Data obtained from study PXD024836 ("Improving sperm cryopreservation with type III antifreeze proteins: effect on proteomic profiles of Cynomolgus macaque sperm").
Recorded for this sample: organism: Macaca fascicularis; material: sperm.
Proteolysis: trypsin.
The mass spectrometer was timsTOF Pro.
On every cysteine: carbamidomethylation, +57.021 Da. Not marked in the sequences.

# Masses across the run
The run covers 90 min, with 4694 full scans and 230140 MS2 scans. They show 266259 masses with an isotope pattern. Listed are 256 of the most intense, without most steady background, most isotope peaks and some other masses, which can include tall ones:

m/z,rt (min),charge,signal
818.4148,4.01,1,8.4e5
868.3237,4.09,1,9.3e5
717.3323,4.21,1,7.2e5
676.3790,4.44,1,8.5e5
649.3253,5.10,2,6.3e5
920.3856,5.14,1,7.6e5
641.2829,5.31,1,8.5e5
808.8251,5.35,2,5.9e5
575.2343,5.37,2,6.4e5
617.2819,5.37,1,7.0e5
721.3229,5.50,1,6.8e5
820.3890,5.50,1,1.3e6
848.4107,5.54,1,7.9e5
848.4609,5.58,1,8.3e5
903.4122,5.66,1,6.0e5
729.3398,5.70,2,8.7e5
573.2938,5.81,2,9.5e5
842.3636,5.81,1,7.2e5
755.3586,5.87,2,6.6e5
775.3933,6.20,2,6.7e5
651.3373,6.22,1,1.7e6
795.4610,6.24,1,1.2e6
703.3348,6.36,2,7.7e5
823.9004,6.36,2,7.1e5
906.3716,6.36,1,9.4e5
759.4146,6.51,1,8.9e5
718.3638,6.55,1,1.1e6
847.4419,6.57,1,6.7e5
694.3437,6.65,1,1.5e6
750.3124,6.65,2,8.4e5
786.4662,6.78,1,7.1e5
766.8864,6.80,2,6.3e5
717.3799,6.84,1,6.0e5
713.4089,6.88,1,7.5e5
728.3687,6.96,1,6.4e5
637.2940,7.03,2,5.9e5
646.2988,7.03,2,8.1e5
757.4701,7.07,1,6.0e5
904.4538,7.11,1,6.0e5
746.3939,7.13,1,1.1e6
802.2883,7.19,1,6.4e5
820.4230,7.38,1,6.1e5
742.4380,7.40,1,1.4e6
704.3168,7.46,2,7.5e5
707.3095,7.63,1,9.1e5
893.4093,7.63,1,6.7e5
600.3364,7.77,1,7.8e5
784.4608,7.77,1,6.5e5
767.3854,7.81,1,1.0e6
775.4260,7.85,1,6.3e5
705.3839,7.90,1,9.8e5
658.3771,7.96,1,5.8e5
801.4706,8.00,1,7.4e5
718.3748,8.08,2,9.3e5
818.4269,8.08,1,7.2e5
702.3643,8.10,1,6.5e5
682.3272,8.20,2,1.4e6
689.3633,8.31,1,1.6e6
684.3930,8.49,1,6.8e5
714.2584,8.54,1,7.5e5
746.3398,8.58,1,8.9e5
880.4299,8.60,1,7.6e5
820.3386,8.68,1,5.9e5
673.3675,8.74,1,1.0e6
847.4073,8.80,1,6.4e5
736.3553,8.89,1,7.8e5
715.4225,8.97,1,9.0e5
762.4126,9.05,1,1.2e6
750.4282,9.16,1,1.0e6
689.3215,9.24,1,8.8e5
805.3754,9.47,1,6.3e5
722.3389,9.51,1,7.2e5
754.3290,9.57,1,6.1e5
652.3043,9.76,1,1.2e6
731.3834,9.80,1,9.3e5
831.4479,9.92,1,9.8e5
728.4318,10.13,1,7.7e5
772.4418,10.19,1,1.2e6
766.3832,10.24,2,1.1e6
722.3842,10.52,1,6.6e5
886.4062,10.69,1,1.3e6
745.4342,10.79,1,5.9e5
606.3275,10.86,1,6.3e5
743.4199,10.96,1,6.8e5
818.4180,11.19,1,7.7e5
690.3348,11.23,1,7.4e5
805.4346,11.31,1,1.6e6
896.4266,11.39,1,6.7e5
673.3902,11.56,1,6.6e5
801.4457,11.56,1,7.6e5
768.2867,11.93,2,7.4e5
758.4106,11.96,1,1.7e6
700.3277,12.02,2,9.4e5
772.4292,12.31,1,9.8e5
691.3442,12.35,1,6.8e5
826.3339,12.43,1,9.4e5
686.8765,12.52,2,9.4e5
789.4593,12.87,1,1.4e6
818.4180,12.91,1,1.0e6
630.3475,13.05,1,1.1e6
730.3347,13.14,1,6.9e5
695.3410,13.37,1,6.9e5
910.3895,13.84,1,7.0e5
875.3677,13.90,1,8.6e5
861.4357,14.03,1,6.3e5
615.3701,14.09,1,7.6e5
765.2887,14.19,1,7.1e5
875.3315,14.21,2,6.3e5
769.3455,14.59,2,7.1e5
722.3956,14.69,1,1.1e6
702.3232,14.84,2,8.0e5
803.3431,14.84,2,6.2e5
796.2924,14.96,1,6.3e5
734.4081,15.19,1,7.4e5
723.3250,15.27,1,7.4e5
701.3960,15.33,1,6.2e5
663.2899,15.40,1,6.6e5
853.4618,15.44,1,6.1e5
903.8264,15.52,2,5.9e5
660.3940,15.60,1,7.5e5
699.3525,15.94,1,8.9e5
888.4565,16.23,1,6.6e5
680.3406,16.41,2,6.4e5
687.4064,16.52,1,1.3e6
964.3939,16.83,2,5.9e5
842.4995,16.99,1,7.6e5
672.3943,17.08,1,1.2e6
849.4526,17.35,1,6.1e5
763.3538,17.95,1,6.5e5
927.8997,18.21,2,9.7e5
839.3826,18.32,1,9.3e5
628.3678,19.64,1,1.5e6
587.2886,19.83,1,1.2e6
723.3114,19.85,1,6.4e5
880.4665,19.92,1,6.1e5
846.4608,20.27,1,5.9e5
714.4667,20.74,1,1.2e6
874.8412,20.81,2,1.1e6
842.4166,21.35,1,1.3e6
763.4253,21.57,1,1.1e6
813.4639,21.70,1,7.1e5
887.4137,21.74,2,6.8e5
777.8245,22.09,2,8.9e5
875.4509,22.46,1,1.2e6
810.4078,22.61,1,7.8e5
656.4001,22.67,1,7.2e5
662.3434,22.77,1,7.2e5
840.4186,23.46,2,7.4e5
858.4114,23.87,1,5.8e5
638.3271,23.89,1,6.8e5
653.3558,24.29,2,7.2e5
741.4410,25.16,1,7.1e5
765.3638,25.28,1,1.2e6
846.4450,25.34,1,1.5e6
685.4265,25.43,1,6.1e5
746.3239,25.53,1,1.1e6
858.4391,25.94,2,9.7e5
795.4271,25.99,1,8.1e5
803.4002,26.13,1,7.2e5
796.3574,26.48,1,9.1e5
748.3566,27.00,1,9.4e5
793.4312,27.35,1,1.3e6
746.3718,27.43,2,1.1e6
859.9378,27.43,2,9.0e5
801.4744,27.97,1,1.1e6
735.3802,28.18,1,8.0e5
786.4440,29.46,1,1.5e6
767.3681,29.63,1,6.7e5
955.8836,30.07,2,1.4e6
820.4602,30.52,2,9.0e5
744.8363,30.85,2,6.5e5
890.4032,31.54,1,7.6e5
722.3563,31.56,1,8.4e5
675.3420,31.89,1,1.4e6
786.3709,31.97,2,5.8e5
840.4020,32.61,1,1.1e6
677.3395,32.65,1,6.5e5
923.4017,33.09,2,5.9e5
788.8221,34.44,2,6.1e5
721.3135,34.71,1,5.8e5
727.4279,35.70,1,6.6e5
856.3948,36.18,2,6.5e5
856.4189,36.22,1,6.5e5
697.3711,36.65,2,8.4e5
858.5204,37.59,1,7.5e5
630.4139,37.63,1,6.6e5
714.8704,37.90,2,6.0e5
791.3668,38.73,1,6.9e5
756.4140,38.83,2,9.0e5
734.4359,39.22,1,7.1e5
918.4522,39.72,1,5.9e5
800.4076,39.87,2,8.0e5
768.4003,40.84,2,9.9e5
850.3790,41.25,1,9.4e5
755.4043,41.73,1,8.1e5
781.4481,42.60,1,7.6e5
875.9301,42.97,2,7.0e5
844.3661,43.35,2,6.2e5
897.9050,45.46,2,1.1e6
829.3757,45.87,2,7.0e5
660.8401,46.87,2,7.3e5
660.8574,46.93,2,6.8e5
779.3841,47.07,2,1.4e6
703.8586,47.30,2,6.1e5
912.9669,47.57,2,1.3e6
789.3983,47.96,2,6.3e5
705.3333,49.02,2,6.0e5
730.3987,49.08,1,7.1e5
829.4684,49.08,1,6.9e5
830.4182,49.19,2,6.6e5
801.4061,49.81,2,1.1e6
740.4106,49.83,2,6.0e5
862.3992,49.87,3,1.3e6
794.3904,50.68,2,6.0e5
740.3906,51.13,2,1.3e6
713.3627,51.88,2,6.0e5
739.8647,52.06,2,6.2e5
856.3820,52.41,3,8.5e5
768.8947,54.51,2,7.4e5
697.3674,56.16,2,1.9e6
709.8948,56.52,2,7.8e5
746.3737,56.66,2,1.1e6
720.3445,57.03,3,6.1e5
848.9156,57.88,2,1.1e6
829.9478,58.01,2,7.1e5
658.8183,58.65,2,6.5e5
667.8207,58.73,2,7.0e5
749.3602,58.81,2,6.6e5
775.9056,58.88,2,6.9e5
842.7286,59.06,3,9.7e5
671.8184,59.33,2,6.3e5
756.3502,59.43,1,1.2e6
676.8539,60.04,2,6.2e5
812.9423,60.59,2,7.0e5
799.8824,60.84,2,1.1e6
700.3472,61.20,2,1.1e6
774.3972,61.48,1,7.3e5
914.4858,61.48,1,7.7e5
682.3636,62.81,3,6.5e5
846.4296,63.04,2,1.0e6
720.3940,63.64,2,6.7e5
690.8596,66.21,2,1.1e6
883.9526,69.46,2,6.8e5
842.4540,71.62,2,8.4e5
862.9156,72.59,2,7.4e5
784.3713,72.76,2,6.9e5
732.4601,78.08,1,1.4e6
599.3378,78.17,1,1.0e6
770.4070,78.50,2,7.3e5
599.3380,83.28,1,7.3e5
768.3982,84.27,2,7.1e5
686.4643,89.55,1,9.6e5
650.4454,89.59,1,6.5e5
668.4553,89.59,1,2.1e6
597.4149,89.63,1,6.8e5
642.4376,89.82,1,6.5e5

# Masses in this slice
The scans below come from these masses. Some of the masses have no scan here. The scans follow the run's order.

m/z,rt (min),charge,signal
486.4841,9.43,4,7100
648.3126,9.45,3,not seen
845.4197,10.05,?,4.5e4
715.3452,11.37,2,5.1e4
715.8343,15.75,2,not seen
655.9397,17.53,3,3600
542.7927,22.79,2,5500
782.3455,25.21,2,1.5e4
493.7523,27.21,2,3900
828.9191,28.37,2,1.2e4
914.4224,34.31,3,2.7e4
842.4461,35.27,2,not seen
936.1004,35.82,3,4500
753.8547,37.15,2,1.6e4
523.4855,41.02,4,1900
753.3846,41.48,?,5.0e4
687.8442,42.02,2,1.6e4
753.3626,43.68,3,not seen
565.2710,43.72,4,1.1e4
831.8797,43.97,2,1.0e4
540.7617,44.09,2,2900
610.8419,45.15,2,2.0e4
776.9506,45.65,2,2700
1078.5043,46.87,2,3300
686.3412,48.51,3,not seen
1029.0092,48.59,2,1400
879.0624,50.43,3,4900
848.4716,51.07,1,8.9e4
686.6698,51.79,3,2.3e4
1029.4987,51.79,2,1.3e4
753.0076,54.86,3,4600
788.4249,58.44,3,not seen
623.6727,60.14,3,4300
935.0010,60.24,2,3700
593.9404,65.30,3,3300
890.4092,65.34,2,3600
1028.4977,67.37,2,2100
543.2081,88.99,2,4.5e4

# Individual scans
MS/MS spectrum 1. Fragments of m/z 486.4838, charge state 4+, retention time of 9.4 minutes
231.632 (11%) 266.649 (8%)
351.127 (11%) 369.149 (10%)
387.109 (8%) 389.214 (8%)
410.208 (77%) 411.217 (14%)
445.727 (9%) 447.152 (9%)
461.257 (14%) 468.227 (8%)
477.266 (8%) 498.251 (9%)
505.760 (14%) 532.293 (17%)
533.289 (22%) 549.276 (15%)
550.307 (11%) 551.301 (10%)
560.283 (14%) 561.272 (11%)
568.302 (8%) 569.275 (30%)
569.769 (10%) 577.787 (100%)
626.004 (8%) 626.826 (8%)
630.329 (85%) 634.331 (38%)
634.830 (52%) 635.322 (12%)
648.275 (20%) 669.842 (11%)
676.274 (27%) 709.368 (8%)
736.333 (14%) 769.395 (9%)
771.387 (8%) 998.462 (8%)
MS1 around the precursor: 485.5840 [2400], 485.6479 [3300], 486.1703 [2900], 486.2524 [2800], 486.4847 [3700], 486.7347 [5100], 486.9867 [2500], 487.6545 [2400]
Peak annotations:
y5: 630.329
y8++: 505.760
y9++: 549.276
y10++: 577.787
y11++: 634.331
y12++: 669.842
b6: 676.274
y6-NH3: 769.395
y10-NH3++: 569.275
y13-H2O++: 709.368
b4-H3PO4: 410.208
a6: 648.275
int GSSH: 369.149
int SSHR: 468.227
y11++ iso1: 634.830
Likeliest peptide: RPSS[Phospho]PALGSSHRPNPFR 70%; alternatively RPS[Phospho]SPALGSSHRPNPFR 25%
Positional isomers that this scan does not fully resolve.

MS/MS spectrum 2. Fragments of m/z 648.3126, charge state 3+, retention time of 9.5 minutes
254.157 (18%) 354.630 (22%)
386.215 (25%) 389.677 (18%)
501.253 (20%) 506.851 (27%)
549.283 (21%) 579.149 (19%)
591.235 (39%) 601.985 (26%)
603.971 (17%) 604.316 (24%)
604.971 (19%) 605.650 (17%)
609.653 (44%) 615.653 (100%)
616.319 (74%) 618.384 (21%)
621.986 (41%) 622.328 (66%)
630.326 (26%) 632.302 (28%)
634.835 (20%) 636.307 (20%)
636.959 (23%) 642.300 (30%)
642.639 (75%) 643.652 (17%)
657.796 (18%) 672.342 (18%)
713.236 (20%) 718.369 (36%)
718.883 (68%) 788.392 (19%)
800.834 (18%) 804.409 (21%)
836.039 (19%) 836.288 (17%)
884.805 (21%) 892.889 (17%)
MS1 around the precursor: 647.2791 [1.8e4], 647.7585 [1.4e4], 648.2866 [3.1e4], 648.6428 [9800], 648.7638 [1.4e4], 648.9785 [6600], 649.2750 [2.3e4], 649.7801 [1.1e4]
Peak annotations:
y5: 630.326
y9++: 549.283
y13++: 718.369
b2: 254.157
prec-H3PO4+++: 615.653
prec-NH3+++: 642.639
Likeliest peptide: RPSS[Phospho]PALGSSHRPNPFR 35%; alternatively RPS[Phospho]SPALGSSHRPNPFR 5%
Positional isomers that this scan does not fully resolve.

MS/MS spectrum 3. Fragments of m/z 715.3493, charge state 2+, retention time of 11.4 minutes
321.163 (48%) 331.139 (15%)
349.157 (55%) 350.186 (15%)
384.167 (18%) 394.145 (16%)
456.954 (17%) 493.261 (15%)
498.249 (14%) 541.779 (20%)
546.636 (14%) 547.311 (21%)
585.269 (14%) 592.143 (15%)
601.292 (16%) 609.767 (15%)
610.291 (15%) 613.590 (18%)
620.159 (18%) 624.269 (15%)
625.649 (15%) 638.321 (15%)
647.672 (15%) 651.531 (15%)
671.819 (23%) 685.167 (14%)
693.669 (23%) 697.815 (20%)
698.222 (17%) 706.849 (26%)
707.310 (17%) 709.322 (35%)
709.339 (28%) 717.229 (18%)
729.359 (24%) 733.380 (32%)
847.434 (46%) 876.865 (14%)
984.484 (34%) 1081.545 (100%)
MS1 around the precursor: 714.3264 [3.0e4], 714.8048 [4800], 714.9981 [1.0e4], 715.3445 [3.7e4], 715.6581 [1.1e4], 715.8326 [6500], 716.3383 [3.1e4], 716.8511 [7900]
Peak annotations:
y5: 547.311
y6: 733.380
y7: 847.434
y8: 984.484
y9: 1081.545
y11++: 638.321
b4: 349.157
y10-NH3++: 601.292
a4: 321.163
prec-NH3++: 706.849
Likeliest peptide: PGGHPHNWTAISR 90%

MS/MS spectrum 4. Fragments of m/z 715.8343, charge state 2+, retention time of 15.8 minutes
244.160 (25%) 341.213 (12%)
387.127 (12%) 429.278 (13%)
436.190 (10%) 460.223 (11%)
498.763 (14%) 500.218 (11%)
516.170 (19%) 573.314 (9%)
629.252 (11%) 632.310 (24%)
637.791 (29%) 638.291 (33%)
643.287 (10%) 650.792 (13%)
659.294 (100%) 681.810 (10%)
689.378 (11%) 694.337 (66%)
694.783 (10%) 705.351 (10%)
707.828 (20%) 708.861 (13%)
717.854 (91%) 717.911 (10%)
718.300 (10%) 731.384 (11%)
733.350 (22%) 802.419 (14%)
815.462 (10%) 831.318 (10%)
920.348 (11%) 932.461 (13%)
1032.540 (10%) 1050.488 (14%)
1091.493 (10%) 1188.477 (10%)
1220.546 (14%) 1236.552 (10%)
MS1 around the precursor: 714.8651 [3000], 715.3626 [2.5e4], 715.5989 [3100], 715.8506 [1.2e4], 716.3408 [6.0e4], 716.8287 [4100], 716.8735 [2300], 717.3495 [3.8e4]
Peak annotations:
y2: 244.160
y5: 632.310
y6: 731.384
y7: 802.419
y9: 1091.493
y10: 1220.546
y11++: 659.294
b4: 500.218
b5: 629.252
y11-NH3++: 650.792
int PECE: 516.170
Likeliest peptide: LPECEAVCGK[Carbamyl]PK 85%

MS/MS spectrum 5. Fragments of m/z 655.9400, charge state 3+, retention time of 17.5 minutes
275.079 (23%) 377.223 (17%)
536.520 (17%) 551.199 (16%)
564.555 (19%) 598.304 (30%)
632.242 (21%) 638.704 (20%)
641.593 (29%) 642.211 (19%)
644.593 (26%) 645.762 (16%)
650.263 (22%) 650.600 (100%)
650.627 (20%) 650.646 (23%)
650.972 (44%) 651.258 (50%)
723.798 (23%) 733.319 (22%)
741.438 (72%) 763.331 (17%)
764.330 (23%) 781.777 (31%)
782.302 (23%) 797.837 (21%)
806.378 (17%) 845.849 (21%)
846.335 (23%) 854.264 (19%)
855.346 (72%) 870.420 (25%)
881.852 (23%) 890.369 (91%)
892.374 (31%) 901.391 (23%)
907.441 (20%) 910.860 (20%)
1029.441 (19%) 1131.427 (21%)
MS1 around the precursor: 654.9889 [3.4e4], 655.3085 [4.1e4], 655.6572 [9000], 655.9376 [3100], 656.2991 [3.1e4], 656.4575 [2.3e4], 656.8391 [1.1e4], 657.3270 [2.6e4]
Peak annotations:
y6: 763.331
y8: 1029.441
y14++: 890.369
y13-H2O++: 845.849
y13-NH3++: 846.335
y14-NH3++: 881.852
prec-NH3+++: 650.263
Likeliest peptide: WADECKFEHNNCLDK 55%

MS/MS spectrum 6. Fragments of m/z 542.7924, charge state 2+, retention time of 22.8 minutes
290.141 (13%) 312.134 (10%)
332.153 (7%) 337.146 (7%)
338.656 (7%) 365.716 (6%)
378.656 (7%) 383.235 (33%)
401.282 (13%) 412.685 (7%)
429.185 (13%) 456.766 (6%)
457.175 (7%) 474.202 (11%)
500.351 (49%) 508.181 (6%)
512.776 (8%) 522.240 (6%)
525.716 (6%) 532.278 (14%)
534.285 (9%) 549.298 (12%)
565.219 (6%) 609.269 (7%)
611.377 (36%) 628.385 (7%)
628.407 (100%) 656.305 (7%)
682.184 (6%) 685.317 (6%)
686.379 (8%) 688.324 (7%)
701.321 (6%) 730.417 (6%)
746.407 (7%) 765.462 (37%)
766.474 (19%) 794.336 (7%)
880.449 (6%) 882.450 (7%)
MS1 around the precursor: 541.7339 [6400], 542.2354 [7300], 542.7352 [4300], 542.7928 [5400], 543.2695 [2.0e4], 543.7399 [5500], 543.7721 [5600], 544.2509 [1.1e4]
Peak annotations: no ion series assigned
Likeliest peptide: not identified

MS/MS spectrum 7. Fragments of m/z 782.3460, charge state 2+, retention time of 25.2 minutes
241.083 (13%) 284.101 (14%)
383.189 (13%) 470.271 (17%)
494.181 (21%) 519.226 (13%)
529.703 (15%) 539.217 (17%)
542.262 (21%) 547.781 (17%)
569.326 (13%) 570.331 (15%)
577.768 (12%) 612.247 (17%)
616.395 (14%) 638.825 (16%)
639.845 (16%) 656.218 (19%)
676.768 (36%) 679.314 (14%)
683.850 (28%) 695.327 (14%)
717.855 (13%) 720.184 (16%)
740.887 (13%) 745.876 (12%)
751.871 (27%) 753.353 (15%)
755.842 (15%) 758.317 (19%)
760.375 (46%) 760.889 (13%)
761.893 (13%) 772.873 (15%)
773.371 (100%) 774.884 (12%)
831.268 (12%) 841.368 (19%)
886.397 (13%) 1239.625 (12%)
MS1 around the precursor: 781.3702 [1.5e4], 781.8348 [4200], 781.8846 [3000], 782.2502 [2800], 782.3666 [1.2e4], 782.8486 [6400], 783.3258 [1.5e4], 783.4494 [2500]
Peak annotations:
y7: 841.368
b7: 886.397
Likeliest peptide: VLEEDHYGMEDVK 55%

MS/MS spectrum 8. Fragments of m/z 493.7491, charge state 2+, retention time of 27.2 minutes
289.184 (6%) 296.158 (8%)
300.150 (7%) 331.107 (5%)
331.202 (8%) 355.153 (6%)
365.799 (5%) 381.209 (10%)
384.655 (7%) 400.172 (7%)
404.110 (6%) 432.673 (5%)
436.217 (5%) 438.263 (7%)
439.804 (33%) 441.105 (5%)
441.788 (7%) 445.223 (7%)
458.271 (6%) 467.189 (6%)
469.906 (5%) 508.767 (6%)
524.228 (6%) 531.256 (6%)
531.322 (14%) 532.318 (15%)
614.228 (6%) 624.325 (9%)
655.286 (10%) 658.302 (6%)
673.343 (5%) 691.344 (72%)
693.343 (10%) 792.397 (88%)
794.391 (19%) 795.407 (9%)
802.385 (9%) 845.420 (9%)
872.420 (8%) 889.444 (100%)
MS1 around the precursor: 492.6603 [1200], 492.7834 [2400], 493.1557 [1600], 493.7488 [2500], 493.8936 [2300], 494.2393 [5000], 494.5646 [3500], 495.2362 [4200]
Peak annotations:
y3: 331.202
y5: 531.322
y6: 691.344
y7: 792.397
y8: 889.444
y8++: 445.223
b3: 296.158
y6-H2O: 673.343
y8-NH3: 872.420
y8-H2O++: 436.217
b8-H2O: 794.391
Likeliest peptide: PPTCSLVGR 90%

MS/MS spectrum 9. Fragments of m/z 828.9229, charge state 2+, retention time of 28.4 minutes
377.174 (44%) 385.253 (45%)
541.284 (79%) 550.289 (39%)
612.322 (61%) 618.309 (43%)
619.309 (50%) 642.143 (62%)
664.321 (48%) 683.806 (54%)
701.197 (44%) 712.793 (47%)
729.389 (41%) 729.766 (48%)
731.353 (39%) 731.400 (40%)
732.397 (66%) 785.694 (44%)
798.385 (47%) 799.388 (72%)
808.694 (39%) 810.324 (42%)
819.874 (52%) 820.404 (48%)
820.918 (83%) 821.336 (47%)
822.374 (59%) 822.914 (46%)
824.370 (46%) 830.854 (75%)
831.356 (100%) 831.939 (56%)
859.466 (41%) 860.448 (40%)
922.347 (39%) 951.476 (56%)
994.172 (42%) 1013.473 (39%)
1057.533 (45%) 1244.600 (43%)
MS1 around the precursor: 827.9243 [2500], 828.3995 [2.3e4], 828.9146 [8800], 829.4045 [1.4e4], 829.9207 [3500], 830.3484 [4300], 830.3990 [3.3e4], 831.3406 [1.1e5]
Peak annotations:
y3: 377.174
y5: 618.309
y6: 731.400
y7: 859.466
y10: 1244.600
b5: 541.284
b7: 798.385
prec-NH3++: 820.404
Likeliest peptide: VVDVQEQQLQISDR 80%

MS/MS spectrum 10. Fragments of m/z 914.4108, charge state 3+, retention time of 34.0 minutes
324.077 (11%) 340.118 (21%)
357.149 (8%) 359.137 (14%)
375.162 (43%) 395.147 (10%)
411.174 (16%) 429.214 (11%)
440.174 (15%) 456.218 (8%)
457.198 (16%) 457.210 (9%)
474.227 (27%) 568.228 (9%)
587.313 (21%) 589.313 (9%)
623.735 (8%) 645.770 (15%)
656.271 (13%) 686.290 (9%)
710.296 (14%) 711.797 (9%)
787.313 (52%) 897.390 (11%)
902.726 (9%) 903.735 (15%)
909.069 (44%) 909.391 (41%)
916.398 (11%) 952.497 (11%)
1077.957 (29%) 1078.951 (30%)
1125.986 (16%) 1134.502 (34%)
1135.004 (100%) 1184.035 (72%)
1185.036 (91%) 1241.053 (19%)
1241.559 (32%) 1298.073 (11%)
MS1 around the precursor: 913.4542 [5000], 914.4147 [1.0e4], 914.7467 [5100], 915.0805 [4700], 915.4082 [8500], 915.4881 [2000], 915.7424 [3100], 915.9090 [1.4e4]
Peak annotations:
y3: 375.162
y4: 474.227
y5: 587.313
b3: 411.174
b6: 656.271
b7: 787.313
b19++: 1077.957
b20++: 1134.502
b21++: 1184.035
b22++: 1241.053
b23++: 1298.073
y3-H2O: 357.149
y4-H2O: 456.218
y4-NH3: 457.198
b20-NH3++: 1125.986
b22++ iso1: 1241.559
Likeliest peptide: CIHSSAMPQNYQDSLGHEVIVNNQ 90%

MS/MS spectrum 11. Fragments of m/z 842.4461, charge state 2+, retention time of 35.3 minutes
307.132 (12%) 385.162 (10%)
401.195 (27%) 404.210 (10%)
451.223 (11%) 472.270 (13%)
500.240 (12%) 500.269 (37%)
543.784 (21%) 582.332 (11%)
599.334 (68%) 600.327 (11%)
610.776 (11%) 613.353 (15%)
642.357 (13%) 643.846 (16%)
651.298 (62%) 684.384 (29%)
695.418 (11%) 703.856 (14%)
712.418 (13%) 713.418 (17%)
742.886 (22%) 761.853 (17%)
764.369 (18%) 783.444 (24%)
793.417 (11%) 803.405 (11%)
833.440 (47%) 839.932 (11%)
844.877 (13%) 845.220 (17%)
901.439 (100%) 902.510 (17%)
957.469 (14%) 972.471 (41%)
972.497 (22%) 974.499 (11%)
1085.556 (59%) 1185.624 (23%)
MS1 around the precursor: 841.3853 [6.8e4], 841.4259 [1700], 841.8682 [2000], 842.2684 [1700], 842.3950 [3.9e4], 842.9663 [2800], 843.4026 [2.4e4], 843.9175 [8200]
Peak annotations:
y7: 651.298
y8: 764.369
y9: 901.439
y9++: 451.223
y10: 972.471
y11: 1085.556
y13++: 642.357
b4: 401.195
b5: 500.269
b6: 599.334
b7: 712.418
b8: 783.444
b9-H2O: 902.510
a5: 472.270
prec-H2O++: 833.440
Likeliest peptide: VTAEVVLAHLGGSSTSR 90%

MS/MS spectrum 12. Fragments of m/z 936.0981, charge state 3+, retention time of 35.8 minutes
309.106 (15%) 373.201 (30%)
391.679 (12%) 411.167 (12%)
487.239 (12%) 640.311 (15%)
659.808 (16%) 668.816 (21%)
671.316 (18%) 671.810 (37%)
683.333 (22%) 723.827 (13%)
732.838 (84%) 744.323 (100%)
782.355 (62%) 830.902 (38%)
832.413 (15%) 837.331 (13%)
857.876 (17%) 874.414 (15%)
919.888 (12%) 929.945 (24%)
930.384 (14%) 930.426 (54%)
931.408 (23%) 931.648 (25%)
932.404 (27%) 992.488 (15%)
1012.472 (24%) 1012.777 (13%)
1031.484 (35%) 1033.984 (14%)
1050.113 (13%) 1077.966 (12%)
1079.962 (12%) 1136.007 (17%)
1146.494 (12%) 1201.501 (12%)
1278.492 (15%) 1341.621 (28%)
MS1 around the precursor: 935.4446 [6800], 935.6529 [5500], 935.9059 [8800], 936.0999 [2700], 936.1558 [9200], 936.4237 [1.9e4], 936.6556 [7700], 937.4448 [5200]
Peak annotations:
y3: 373.201
y4: 487.239
y6: 744.323
y7: 930.426
y11: 1341.621
y11++: 671.316
y18++: 1012.472
b7: 782.355
b7++: 391.679
b9: 992.488
b14++: 732.838
b16++: 830.902
b17++: 874.414
b19++: 1031.484
b13-NH3++: 659.808
b14-H2O++: 723.827
b18-NH3++: 929.945
Likeliest peptide: CLHSVGQPLTGQGEPVSQWPCNPEK selected as M+1 90%

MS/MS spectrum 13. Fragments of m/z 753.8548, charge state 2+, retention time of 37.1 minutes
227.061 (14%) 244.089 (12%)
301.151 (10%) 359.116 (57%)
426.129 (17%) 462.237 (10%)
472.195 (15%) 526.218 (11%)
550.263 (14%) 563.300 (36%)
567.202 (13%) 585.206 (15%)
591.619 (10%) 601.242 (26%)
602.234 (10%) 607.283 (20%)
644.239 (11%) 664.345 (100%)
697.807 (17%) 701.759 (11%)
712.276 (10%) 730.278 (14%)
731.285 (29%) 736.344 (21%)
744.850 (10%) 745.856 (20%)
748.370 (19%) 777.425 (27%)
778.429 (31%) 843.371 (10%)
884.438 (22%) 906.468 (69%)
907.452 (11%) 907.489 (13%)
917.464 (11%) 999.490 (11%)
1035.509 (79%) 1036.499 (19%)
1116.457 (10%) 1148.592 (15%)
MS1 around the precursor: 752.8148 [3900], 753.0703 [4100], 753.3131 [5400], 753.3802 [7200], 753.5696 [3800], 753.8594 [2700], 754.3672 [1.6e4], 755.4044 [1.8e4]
Peak annotations:
y5: 563.300
y6: 664.345
y7: 777.425
y8: 906.468
y9: 1035.509
y10: 1148.592
b2: 244.089
b3: 359.116
b4: 472.195
b5: 601.242
b6: 730.278
b7: 843.371
b2-NH3: 227.061
b6-H2O: 712.276
prec-H2O++: 744.850
Likeliest peptide: NEDLEEITSTDLK 99%

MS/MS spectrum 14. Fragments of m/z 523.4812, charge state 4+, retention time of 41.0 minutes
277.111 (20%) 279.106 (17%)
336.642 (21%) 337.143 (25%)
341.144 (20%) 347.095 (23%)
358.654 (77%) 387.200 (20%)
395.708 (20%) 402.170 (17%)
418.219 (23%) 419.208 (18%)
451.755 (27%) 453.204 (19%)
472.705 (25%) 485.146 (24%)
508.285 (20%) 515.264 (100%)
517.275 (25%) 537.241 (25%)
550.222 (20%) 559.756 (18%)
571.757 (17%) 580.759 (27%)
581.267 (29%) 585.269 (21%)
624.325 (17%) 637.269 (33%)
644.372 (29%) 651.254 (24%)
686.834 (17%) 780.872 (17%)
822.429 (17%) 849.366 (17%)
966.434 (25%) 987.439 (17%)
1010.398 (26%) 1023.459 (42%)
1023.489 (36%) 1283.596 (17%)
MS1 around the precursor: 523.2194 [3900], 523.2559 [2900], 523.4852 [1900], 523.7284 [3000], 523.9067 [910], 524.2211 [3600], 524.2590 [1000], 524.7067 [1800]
Peak annotations:
y3: 418.219
y4: 515.264
y7++: 419.208
y9: 1023.489
y12++: 686.834
y10-H2O++: 571.757
Likeliest peptide: WWCDAVLHGEQGHPWGR 90%

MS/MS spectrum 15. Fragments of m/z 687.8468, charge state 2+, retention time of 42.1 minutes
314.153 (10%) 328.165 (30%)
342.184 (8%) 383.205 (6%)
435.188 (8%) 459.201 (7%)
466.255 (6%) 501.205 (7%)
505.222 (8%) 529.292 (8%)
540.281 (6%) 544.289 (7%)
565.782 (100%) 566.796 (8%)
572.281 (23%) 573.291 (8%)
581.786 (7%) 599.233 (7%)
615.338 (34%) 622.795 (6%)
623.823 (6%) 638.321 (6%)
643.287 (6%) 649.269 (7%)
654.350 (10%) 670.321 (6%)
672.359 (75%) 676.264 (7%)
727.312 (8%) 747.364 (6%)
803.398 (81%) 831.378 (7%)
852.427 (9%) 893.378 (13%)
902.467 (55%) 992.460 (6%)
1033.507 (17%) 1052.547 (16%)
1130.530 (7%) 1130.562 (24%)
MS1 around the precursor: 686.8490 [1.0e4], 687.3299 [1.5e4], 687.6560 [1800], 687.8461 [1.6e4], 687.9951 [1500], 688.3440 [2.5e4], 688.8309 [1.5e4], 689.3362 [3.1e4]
Peak annotations:
y6: 615.338
y7: 672.359
y8: 803.398
y9: 902.467
y10: 1033.507
y11: 1130.562
y11++: 565.782
b3: 342.184
b5: 572.281
y7-H2O: 654.350
a5: 544.289
int PMV: 328.165
int PMVM: 459.201
Likeliest peptide: MLPMVMGPNTVGK 99%

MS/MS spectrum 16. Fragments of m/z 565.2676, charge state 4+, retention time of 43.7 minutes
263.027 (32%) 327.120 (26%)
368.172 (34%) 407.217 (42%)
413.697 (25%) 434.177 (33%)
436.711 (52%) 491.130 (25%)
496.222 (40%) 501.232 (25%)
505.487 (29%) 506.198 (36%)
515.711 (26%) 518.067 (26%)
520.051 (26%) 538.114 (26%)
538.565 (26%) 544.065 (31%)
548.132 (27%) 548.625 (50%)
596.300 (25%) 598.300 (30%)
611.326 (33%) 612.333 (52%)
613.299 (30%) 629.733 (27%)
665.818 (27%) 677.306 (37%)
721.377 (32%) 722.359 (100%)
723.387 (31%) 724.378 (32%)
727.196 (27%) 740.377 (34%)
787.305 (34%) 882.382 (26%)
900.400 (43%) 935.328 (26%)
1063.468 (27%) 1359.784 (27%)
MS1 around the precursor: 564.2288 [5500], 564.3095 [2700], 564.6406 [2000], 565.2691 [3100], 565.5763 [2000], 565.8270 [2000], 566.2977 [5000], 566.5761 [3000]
Peak annotations:
y5: 611.326
y10++: 598.300
b6: 787.305
b7: 900.400
b8: 1063.468
y6-NH3: 722.359
b7-H2O: 882.382
int MVH: 368.172
Likeliest peptide: CVFEHNIYLEDVQMVHPK 60%

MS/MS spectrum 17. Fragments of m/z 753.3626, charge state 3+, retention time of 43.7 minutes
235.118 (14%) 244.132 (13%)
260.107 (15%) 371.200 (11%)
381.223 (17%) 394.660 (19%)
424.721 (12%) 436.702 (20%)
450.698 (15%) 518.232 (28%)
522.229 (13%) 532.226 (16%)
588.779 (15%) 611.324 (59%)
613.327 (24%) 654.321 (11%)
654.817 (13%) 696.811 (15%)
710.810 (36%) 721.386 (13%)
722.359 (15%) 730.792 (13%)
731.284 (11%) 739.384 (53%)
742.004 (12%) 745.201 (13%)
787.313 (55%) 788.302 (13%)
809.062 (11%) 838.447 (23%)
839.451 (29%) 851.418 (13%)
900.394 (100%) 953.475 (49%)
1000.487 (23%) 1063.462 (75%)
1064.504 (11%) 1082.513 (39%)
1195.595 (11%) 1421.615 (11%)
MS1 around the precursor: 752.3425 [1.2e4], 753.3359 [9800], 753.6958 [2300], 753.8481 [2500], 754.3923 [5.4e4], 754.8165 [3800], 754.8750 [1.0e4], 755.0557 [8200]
Peak annotations:
y3: 381.223
y5: 611.324
y6: 739.384
y7: 838.447
y8: 953.475
y9: 1082.513
y10: 1195.595
b2: 260.107
b6: 787.313
b7: 900.394
b7++: 450.698
b8: 1063.462
b8++: 532.226
b9++: 588.779
b11++: 710.810
y6-NH3: 722.359
y9-H2O: 1064.504
int HP: 235.118
Likeliest peptide: CVFEHNIYLEDVQMVHPK 90%

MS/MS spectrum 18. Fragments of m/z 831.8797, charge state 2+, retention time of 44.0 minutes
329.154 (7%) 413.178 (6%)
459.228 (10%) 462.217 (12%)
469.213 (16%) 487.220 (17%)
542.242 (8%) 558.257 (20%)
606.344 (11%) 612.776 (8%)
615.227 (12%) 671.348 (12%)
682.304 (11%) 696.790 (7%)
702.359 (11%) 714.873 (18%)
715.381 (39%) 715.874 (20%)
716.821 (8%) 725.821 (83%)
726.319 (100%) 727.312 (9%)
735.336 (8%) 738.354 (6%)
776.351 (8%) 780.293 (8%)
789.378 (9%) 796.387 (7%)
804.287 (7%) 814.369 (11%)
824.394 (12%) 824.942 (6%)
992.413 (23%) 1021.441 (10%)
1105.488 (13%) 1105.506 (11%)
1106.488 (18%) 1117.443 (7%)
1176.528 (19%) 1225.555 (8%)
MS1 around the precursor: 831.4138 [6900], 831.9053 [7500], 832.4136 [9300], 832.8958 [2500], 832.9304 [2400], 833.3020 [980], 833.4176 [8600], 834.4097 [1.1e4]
Peak annotations:
y4: 462.217
y6: 735.336
y8: 992.413
y9: 1105.506
y10: 1176.528
b5: 487.220
b6: 558.257
b7: 671.348
y7-H2O: 814.369
b5-H2O: 469.213
Likeliest peptide: ASAAWALCPCIEN[Deamidated]AK 75%

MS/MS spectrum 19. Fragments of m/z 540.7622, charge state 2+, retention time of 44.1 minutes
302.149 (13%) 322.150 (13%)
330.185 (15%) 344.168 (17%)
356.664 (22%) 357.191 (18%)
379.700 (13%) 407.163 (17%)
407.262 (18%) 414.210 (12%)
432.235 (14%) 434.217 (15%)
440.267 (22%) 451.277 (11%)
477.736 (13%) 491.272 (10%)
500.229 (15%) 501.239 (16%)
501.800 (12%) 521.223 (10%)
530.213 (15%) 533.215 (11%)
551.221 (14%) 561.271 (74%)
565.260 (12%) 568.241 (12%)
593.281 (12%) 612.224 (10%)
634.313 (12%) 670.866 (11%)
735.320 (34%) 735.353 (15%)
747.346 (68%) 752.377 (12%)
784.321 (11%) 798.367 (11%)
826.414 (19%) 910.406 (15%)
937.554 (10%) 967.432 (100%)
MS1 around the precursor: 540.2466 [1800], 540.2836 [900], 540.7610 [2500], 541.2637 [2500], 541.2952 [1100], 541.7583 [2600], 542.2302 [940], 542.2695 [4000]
Peak annotations:
y3: 432.235
y4: 561.271
y5: 747.346
y6: 910.406
y7: 967.432
y2-NH3: 344.168
Likeliest peptide: LGYWEAWR 99%

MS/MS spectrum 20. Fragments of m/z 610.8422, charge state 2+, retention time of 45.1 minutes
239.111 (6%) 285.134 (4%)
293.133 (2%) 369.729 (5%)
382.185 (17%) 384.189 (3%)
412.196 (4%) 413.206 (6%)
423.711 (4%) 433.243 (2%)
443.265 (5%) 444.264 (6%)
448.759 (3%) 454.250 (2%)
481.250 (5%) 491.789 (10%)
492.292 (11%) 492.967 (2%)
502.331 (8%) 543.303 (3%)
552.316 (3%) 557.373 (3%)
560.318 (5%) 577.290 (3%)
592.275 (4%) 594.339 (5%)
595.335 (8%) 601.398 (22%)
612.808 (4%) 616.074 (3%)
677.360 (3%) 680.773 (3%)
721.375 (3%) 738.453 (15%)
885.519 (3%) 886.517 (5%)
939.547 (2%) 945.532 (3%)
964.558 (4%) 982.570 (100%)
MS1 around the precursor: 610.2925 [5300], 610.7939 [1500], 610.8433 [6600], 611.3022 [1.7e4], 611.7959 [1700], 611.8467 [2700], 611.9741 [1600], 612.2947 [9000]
Peak annotations:
y4: 502.331
y5: 601.398
y6: 738.453
y6++: 369.729
y7: 885.519
y7++: 443.265
y8: 982.570
y8++: 491.789
y9++: 560.318
b2: 239.111
y8-H2O: 964.558
int HPF: 382.185
int PFHV: 481.250
y8++ iso1: 492.292
Likeliest peptide: THPFHVITLR 99%

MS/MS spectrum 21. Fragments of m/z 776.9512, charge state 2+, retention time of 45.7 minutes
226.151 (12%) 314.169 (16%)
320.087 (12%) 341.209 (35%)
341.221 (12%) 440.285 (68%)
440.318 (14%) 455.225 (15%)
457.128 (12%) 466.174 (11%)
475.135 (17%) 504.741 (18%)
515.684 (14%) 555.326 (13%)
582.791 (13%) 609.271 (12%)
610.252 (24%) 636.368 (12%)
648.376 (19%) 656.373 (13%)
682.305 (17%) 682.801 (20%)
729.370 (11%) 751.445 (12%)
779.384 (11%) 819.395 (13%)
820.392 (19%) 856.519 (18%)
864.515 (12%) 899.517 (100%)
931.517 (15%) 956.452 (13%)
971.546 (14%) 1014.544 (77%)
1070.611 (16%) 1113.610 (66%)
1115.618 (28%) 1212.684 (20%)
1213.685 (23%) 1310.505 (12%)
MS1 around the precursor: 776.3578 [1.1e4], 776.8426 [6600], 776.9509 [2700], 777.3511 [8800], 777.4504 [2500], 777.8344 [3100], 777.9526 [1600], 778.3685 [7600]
Peak annotations:
y8: 899.517
y9: 1014.544
y10: 1113.610
y11: 1212.684
y12++: 656.373
b4: 341.221
b5: 440.285
b8: 751.445
b9: 864.515
b7-H2O: 636.368
int VVD: 314.169
y11 iso1: 1213.685
Likeliest peptide: AVAVVVDPIQSVK[Carbamyl]GK 60%; alternatively AVAVVVDPIQSVKGK[Carbamyl] 25%
Positional isomers that this scan does not fully resolve.

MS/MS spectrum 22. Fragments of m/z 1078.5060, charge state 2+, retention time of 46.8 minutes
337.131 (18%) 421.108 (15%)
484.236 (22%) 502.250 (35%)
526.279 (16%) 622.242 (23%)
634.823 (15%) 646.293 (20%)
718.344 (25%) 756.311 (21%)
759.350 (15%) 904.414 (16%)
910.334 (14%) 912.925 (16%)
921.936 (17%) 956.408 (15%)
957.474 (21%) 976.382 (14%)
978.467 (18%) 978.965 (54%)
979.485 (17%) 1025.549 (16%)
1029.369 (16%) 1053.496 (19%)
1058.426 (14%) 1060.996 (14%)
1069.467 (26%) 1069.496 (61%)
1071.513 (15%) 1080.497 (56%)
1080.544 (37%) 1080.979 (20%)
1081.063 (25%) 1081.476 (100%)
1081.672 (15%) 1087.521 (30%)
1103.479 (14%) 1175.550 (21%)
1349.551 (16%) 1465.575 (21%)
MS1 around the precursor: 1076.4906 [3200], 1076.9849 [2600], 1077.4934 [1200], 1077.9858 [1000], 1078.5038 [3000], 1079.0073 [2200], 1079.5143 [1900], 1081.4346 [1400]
Peak annotations:
y9: 1069.496
y16++: 921.936
y17++: 978.467
b5: 502.250
b7: 759.350
b10: 1087.521
y16-H2O++: 912.925
b5-H2O: 484.236
Likeliest peptide: AELTSQESQISTYEEELAK 65%

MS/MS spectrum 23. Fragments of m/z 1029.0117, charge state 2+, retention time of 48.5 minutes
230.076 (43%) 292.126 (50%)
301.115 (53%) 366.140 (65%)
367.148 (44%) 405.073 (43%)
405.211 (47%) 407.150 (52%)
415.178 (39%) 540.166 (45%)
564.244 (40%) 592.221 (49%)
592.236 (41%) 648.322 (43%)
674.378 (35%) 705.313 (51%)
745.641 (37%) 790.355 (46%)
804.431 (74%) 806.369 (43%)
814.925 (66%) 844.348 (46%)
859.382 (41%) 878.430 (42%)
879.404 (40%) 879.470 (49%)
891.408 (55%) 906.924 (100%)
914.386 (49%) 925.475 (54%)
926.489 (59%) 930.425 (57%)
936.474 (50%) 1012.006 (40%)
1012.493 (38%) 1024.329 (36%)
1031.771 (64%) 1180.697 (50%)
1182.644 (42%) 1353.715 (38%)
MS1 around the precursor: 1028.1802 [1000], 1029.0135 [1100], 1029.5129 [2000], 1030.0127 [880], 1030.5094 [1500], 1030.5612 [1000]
Peak annotations:
y6: 674.378
y8: 925.475
y15++: 814.925
y17++: 936.474
b3: 301.115
b5: 592.236
b6: 705.313
b7: 806.369
b8-H2O: 859.382
b9-H2O: 930.425
a5: 564.244
int QYL: 405.211
Likeliest peptide: ANDQYLTAAAIHNLDEAVK 90%

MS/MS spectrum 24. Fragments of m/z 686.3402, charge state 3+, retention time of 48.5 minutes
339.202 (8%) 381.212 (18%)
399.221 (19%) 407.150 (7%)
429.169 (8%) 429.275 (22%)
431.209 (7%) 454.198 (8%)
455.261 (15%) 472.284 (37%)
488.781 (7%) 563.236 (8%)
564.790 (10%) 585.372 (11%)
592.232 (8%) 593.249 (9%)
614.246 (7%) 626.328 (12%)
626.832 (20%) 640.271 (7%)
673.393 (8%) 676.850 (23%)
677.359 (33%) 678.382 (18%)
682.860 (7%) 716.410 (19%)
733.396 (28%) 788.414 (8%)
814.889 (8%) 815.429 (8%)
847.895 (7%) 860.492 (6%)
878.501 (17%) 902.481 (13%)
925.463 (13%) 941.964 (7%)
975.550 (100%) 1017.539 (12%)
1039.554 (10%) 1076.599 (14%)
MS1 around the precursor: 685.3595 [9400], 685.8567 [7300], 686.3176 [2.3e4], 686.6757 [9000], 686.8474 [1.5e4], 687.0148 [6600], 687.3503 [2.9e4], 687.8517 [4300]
Peak annotations:
y7: 788.414
y8: 925.463
y12++: 626.328
y13++: 676.850
y14++: 733.396
b4: 429.169
b5: 592.232
Likeliest peptide: ANDQYLTAAAIHNLDEAVK 90%

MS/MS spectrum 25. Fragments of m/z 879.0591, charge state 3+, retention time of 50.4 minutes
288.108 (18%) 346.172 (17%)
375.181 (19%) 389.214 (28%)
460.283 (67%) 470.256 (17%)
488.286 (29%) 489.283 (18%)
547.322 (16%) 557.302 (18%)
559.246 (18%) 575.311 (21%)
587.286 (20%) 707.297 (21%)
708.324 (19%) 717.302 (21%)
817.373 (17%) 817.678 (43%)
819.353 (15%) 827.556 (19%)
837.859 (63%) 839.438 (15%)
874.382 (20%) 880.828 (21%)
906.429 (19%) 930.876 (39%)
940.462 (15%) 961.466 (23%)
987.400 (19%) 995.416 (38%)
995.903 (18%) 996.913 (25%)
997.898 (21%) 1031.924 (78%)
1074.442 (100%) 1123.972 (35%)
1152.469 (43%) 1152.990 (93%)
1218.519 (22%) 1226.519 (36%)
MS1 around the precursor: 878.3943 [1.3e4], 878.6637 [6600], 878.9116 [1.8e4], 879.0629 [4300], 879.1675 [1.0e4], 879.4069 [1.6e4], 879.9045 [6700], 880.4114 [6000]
Peak annotations:
y9++: 587.286
y13++: 837.859
y15++: 930.876
y16++: 995.416
y18++: 1074.442
y19++: 1123.972
y20++: 1152.469
y21+++: 817.678
b4: 389.214
b5: 488.286
b6: 575.311
b10: 961.466
b6-H2O: 557.302
a6: 547.322
int INLE: 470.256
Likeliest peptide: AIFGVSAEDAPEDCYDINLENHR 90%

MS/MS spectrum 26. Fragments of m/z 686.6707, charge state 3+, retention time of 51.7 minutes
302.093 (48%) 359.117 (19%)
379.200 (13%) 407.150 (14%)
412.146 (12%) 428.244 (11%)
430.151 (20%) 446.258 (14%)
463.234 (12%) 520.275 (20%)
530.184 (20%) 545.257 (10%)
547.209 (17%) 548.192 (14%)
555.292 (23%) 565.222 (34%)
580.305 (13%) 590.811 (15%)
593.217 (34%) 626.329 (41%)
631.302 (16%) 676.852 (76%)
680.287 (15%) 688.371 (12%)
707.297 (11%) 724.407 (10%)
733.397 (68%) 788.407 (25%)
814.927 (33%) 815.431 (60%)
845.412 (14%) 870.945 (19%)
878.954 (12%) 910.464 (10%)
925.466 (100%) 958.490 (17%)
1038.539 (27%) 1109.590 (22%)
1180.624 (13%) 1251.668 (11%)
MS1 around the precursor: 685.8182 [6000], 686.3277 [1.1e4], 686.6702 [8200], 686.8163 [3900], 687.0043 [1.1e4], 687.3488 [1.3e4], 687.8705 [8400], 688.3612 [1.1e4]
Compared with scan 23, the neutral mass is about 0.98 Da heavier. Recurring here: that scan's y8 and y15++. Moved by the same mass: that scan's b3 to 302.093, b5 to 593.217.
Peak annotations:
y4: 446.258
y7: 788.407
y8: 925.466
y8++: 463.234
y9: 1038.539
y10: 1109.590
y10++: 555.292
y11: 1180.624
y11++: 590.811
y12: 1251.668
y12++: 626.329
y13++: 676.852
y14++: 733.397
y15++: 814.927
y16++: 878.954
b3: 302.093
b4: 430.151
b5: 593.217
y4-H2O: 428.244
y14-H2O++: 724.407
b4-H2O: 412.146
a5: 565.222
int N[Deamidated]DQ: 359.117
int DQY: 407.150
y15++ iso1: 815.431
Likeliest peptide: AN[Deamidated]DQYLTAAAIHNLDEAVK 95%

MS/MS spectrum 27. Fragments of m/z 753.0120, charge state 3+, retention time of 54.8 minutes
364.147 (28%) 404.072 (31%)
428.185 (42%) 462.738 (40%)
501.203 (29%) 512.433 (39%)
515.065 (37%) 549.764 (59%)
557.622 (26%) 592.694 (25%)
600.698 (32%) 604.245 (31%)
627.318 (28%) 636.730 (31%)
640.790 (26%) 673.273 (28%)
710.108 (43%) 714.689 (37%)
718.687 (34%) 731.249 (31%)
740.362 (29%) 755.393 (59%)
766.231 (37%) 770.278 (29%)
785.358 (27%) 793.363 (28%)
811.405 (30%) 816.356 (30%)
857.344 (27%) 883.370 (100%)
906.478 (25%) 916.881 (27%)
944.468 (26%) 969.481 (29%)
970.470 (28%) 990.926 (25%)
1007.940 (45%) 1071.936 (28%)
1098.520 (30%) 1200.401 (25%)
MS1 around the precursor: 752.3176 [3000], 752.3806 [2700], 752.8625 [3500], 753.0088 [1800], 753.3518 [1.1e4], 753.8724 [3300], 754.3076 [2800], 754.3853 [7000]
Peak annotations:
y5: 627.318
y6: 755.393
y8: 969.481
y9: 1098.520
y9++: 549.764
b5: 673.273
b6: 770.278
b7: 883.370
Likeliest peptide: CVFEHN[Ammonia-loss]IYLEDVQM[Oxidation]VHPK 40%

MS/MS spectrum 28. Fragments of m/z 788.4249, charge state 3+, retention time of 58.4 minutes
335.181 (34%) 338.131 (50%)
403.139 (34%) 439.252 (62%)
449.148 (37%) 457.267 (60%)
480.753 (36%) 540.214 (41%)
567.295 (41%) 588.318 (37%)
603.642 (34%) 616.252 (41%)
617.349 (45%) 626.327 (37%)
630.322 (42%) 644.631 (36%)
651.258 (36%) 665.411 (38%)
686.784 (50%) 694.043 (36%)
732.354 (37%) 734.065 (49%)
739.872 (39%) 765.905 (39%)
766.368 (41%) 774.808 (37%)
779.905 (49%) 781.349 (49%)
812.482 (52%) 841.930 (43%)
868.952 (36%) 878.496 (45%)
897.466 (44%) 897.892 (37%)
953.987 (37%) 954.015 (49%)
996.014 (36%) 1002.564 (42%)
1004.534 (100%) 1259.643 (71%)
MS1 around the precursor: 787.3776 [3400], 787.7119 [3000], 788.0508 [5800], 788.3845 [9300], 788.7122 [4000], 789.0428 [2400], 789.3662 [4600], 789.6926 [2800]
Peak annotations: no ion series assigned
Likeliest peptide: not identified

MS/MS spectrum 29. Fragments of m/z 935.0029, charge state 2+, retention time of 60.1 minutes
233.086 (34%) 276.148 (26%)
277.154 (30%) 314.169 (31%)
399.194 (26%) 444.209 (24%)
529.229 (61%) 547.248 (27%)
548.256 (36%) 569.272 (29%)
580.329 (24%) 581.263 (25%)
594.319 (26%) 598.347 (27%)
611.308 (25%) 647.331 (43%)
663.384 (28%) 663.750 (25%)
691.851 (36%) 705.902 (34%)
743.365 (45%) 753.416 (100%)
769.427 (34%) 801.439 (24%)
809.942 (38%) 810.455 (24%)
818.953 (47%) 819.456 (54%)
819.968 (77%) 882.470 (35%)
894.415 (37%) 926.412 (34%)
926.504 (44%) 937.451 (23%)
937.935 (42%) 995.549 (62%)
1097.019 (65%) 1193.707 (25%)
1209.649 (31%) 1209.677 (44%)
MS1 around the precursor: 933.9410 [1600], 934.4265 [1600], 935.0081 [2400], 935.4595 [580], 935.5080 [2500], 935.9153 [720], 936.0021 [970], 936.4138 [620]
Peak annotations:
y2: 276.148
y6: 753.416
y7: 882.470
y8: 995.549
y10: 1209.677
y13++: 769.427
y14++: 818.953
b5: 547.248
y5-H2O: 598.347
y14-H2O++: 809.942
y14-NH3++: 810.455
b7-H2O: 743.365
prec-NH3++: 926.504
y14++ iso1: 819.456
Likeliest peptide: TMVQSITLLEHQLVEK 90%

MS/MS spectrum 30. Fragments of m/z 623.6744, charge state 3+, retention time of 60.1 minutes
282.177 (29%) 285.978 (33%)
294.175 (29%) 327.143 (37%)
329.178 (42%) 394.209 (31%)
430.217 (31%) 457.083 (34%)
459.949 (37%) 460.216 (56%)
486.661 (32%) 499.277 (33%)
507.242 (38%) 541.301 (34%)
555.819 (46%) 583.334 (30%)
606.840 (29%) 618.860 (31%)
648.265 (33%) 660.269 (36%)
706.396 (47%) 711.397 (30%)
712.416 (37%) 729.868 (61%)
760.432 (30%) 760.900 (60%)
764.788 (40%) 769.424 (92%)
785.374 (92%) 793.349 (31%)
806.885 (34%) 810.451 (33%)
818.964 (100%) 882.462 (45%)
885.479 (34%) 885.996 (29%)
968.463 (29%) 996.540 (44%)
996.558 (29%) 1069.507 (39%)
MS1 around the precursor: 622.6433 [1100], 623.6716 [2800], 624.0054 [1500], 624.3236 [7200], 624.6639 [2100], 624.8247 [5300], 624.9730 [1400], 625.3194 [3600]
Same neutral mass as scan 29, at another charge and at about the same time. Recurring here: that scan's y7, y13++ and y14++.
Peak annotations:
y7: 882.462
y13++: 769.424
y14++: 818.964
b4: 460.216
y13-H2O++: 760.432
y14-NH3++: 810.451
Likeliest peptide: TMVQSITLLEHQLVEK 90%

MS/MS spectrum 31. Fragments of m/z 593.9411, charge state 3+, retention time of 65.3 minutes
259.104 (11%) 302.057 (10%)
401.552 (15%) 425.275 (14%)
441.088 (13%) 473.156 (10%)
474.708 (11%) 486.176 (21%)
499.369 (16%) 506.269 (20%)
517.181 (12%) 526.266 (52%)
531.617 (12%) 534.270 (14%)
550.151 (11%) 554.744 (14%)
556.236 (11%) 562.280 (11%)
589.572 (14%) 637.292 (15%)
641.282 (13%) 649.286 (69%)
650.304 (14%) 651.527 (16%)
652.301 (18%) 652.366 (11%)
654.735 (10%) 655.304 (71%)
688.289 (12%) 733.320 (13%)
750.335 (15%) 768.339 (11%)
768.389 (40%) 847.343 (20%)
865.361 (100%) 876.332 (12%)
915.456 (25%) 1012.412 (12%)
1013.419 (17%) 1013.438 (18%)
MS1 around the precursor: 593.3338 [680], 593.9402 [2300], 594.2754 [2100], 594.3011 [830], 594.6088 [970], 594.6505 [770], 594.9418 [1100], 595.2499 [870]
Peak annotations:
y4: 526.266
y5: 655.304
y6: 768.389
y7: 915.456
b5: 649.286
b6: 750.335
b7: 865.361
y5-H2O: 637.292
b7-H2O: 847.343
b9-NH3++: 554.744
Likeliest peptide: RTEFDTDFLEFMTK 99%

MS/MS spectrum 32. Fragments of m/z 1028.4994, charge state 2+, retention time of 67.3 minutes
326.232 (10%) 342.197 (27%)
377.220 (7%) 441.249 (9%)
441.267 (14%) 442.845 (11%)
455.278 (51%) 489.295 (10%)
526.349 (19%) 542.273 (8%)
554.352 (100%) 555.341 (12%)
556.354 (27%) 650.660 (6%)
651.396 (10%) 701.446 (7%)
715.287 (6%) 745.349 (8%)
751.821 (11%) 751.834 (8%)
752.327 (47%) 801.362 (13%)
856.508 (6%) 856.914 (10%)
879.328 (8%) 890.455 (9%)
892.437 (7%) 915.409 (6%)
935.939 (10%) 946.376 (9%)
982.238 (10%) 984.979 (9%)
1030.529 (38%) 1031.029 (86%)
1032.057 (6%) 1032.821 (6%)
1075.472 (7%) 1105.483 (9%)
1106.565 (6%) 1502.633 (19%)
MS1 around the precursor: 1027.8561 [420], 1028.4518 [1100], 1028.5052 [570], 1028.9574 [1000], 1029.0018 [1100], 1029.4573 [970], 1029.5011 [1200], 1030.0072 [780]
Peak annotations:
y14: 1502.633
y14++: 751.834
y15++: 801.362
y17++: 915.409
b3: 342.197
b4: 455.278
b5: 554.352
b6: 651.396
b10-H2O: 1106.565
a5: 526.349
int IDLV: 441.267
Likeliest peptide: IIDLVPWDDGSTHVYASPA 65%

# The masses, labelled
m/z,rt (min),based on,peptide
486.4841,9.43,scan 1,RPSS[Phospho]PALGSSHRPNPFR (site uncertain)
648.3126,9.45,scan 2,RPSS[Phospho]PALGSSHRPNPFR (only a guess)
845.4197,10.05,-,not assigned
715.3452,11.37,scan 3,PGGHPHNWTAISR
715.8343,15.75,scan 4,LPECEAVCGK[Carbamyl]PK
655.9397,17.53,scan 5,WADECKFEHNNCLDK (uncertain)
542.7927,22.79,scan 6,not assigned
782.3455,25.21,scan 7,VLEEDHYGMEDVK (uncertain)
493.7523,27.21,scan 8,PPTCSLVGR
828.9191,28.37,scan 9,VVDVQEQQLQISDR (uncertain)
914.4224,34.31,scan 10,CIHSSAMPQNYQDSLGHEVIVNNQ
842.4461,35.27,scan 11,VTAEVVLAHLGGSSTSR
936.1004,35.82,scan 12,CLHSVGQPLTGQGEPVSQWPCNPEK selected as M+1
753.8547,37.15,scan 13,NEDLEEITSTDLK
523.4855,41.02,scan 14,WWCDAVLHGEQGHPWGR
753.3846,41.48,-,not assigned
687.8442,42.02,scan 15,MLPMVMGPNTVGK
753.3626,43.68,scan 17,CVFEHNIYLEDVQMVHPK
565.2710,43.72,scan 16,CVFEHNIYLEDVQMVHPK (uncertain)
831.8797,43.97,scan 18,ASAAWALCPCIEN[Deamidated]AK (uncertain)
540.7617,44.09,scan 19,LGYWEAWR
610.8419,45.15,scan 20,THPFHVITLR
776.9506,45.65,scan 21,AVAVVVDPIQSVK[Carbamyl]GK (site uncertain)
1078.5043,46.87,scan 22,AELTSQESQISTYEEELAK (uncertain)
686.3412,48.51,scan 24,ANDQYLTAAAIHNLDEAVK
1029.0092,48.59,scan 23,ANDQYLTAAAIHNLDEAVK
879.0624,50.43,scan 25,AIFGVSAEDAPEDCYDINLENHR
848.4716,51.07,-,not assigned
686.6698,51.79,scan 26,AN[Deamidated]DQYLTAAAIHNLDEAVK
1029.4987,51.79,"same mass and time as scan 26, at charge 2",AN[Deamidated]DQYLTAAAIHNLDEAVK
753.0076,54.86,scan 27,CVFEHN[Ammonia-loss]IYLEDVQM[Oxidation]VHPK (only a guess)
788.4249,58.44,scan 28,not assigned
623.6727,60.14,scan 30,TMVQSITLLEHQLVEK
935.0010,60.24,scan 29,TMVQSITLLEHQLVEK
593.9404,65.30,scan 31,RTEFDTDFLEFMTK
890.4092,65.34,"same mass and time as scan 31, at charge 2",RTEFDTDFLEFMTK
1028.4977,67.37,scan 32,IIDLVPWDDGSTHVYASPA (uncertain)
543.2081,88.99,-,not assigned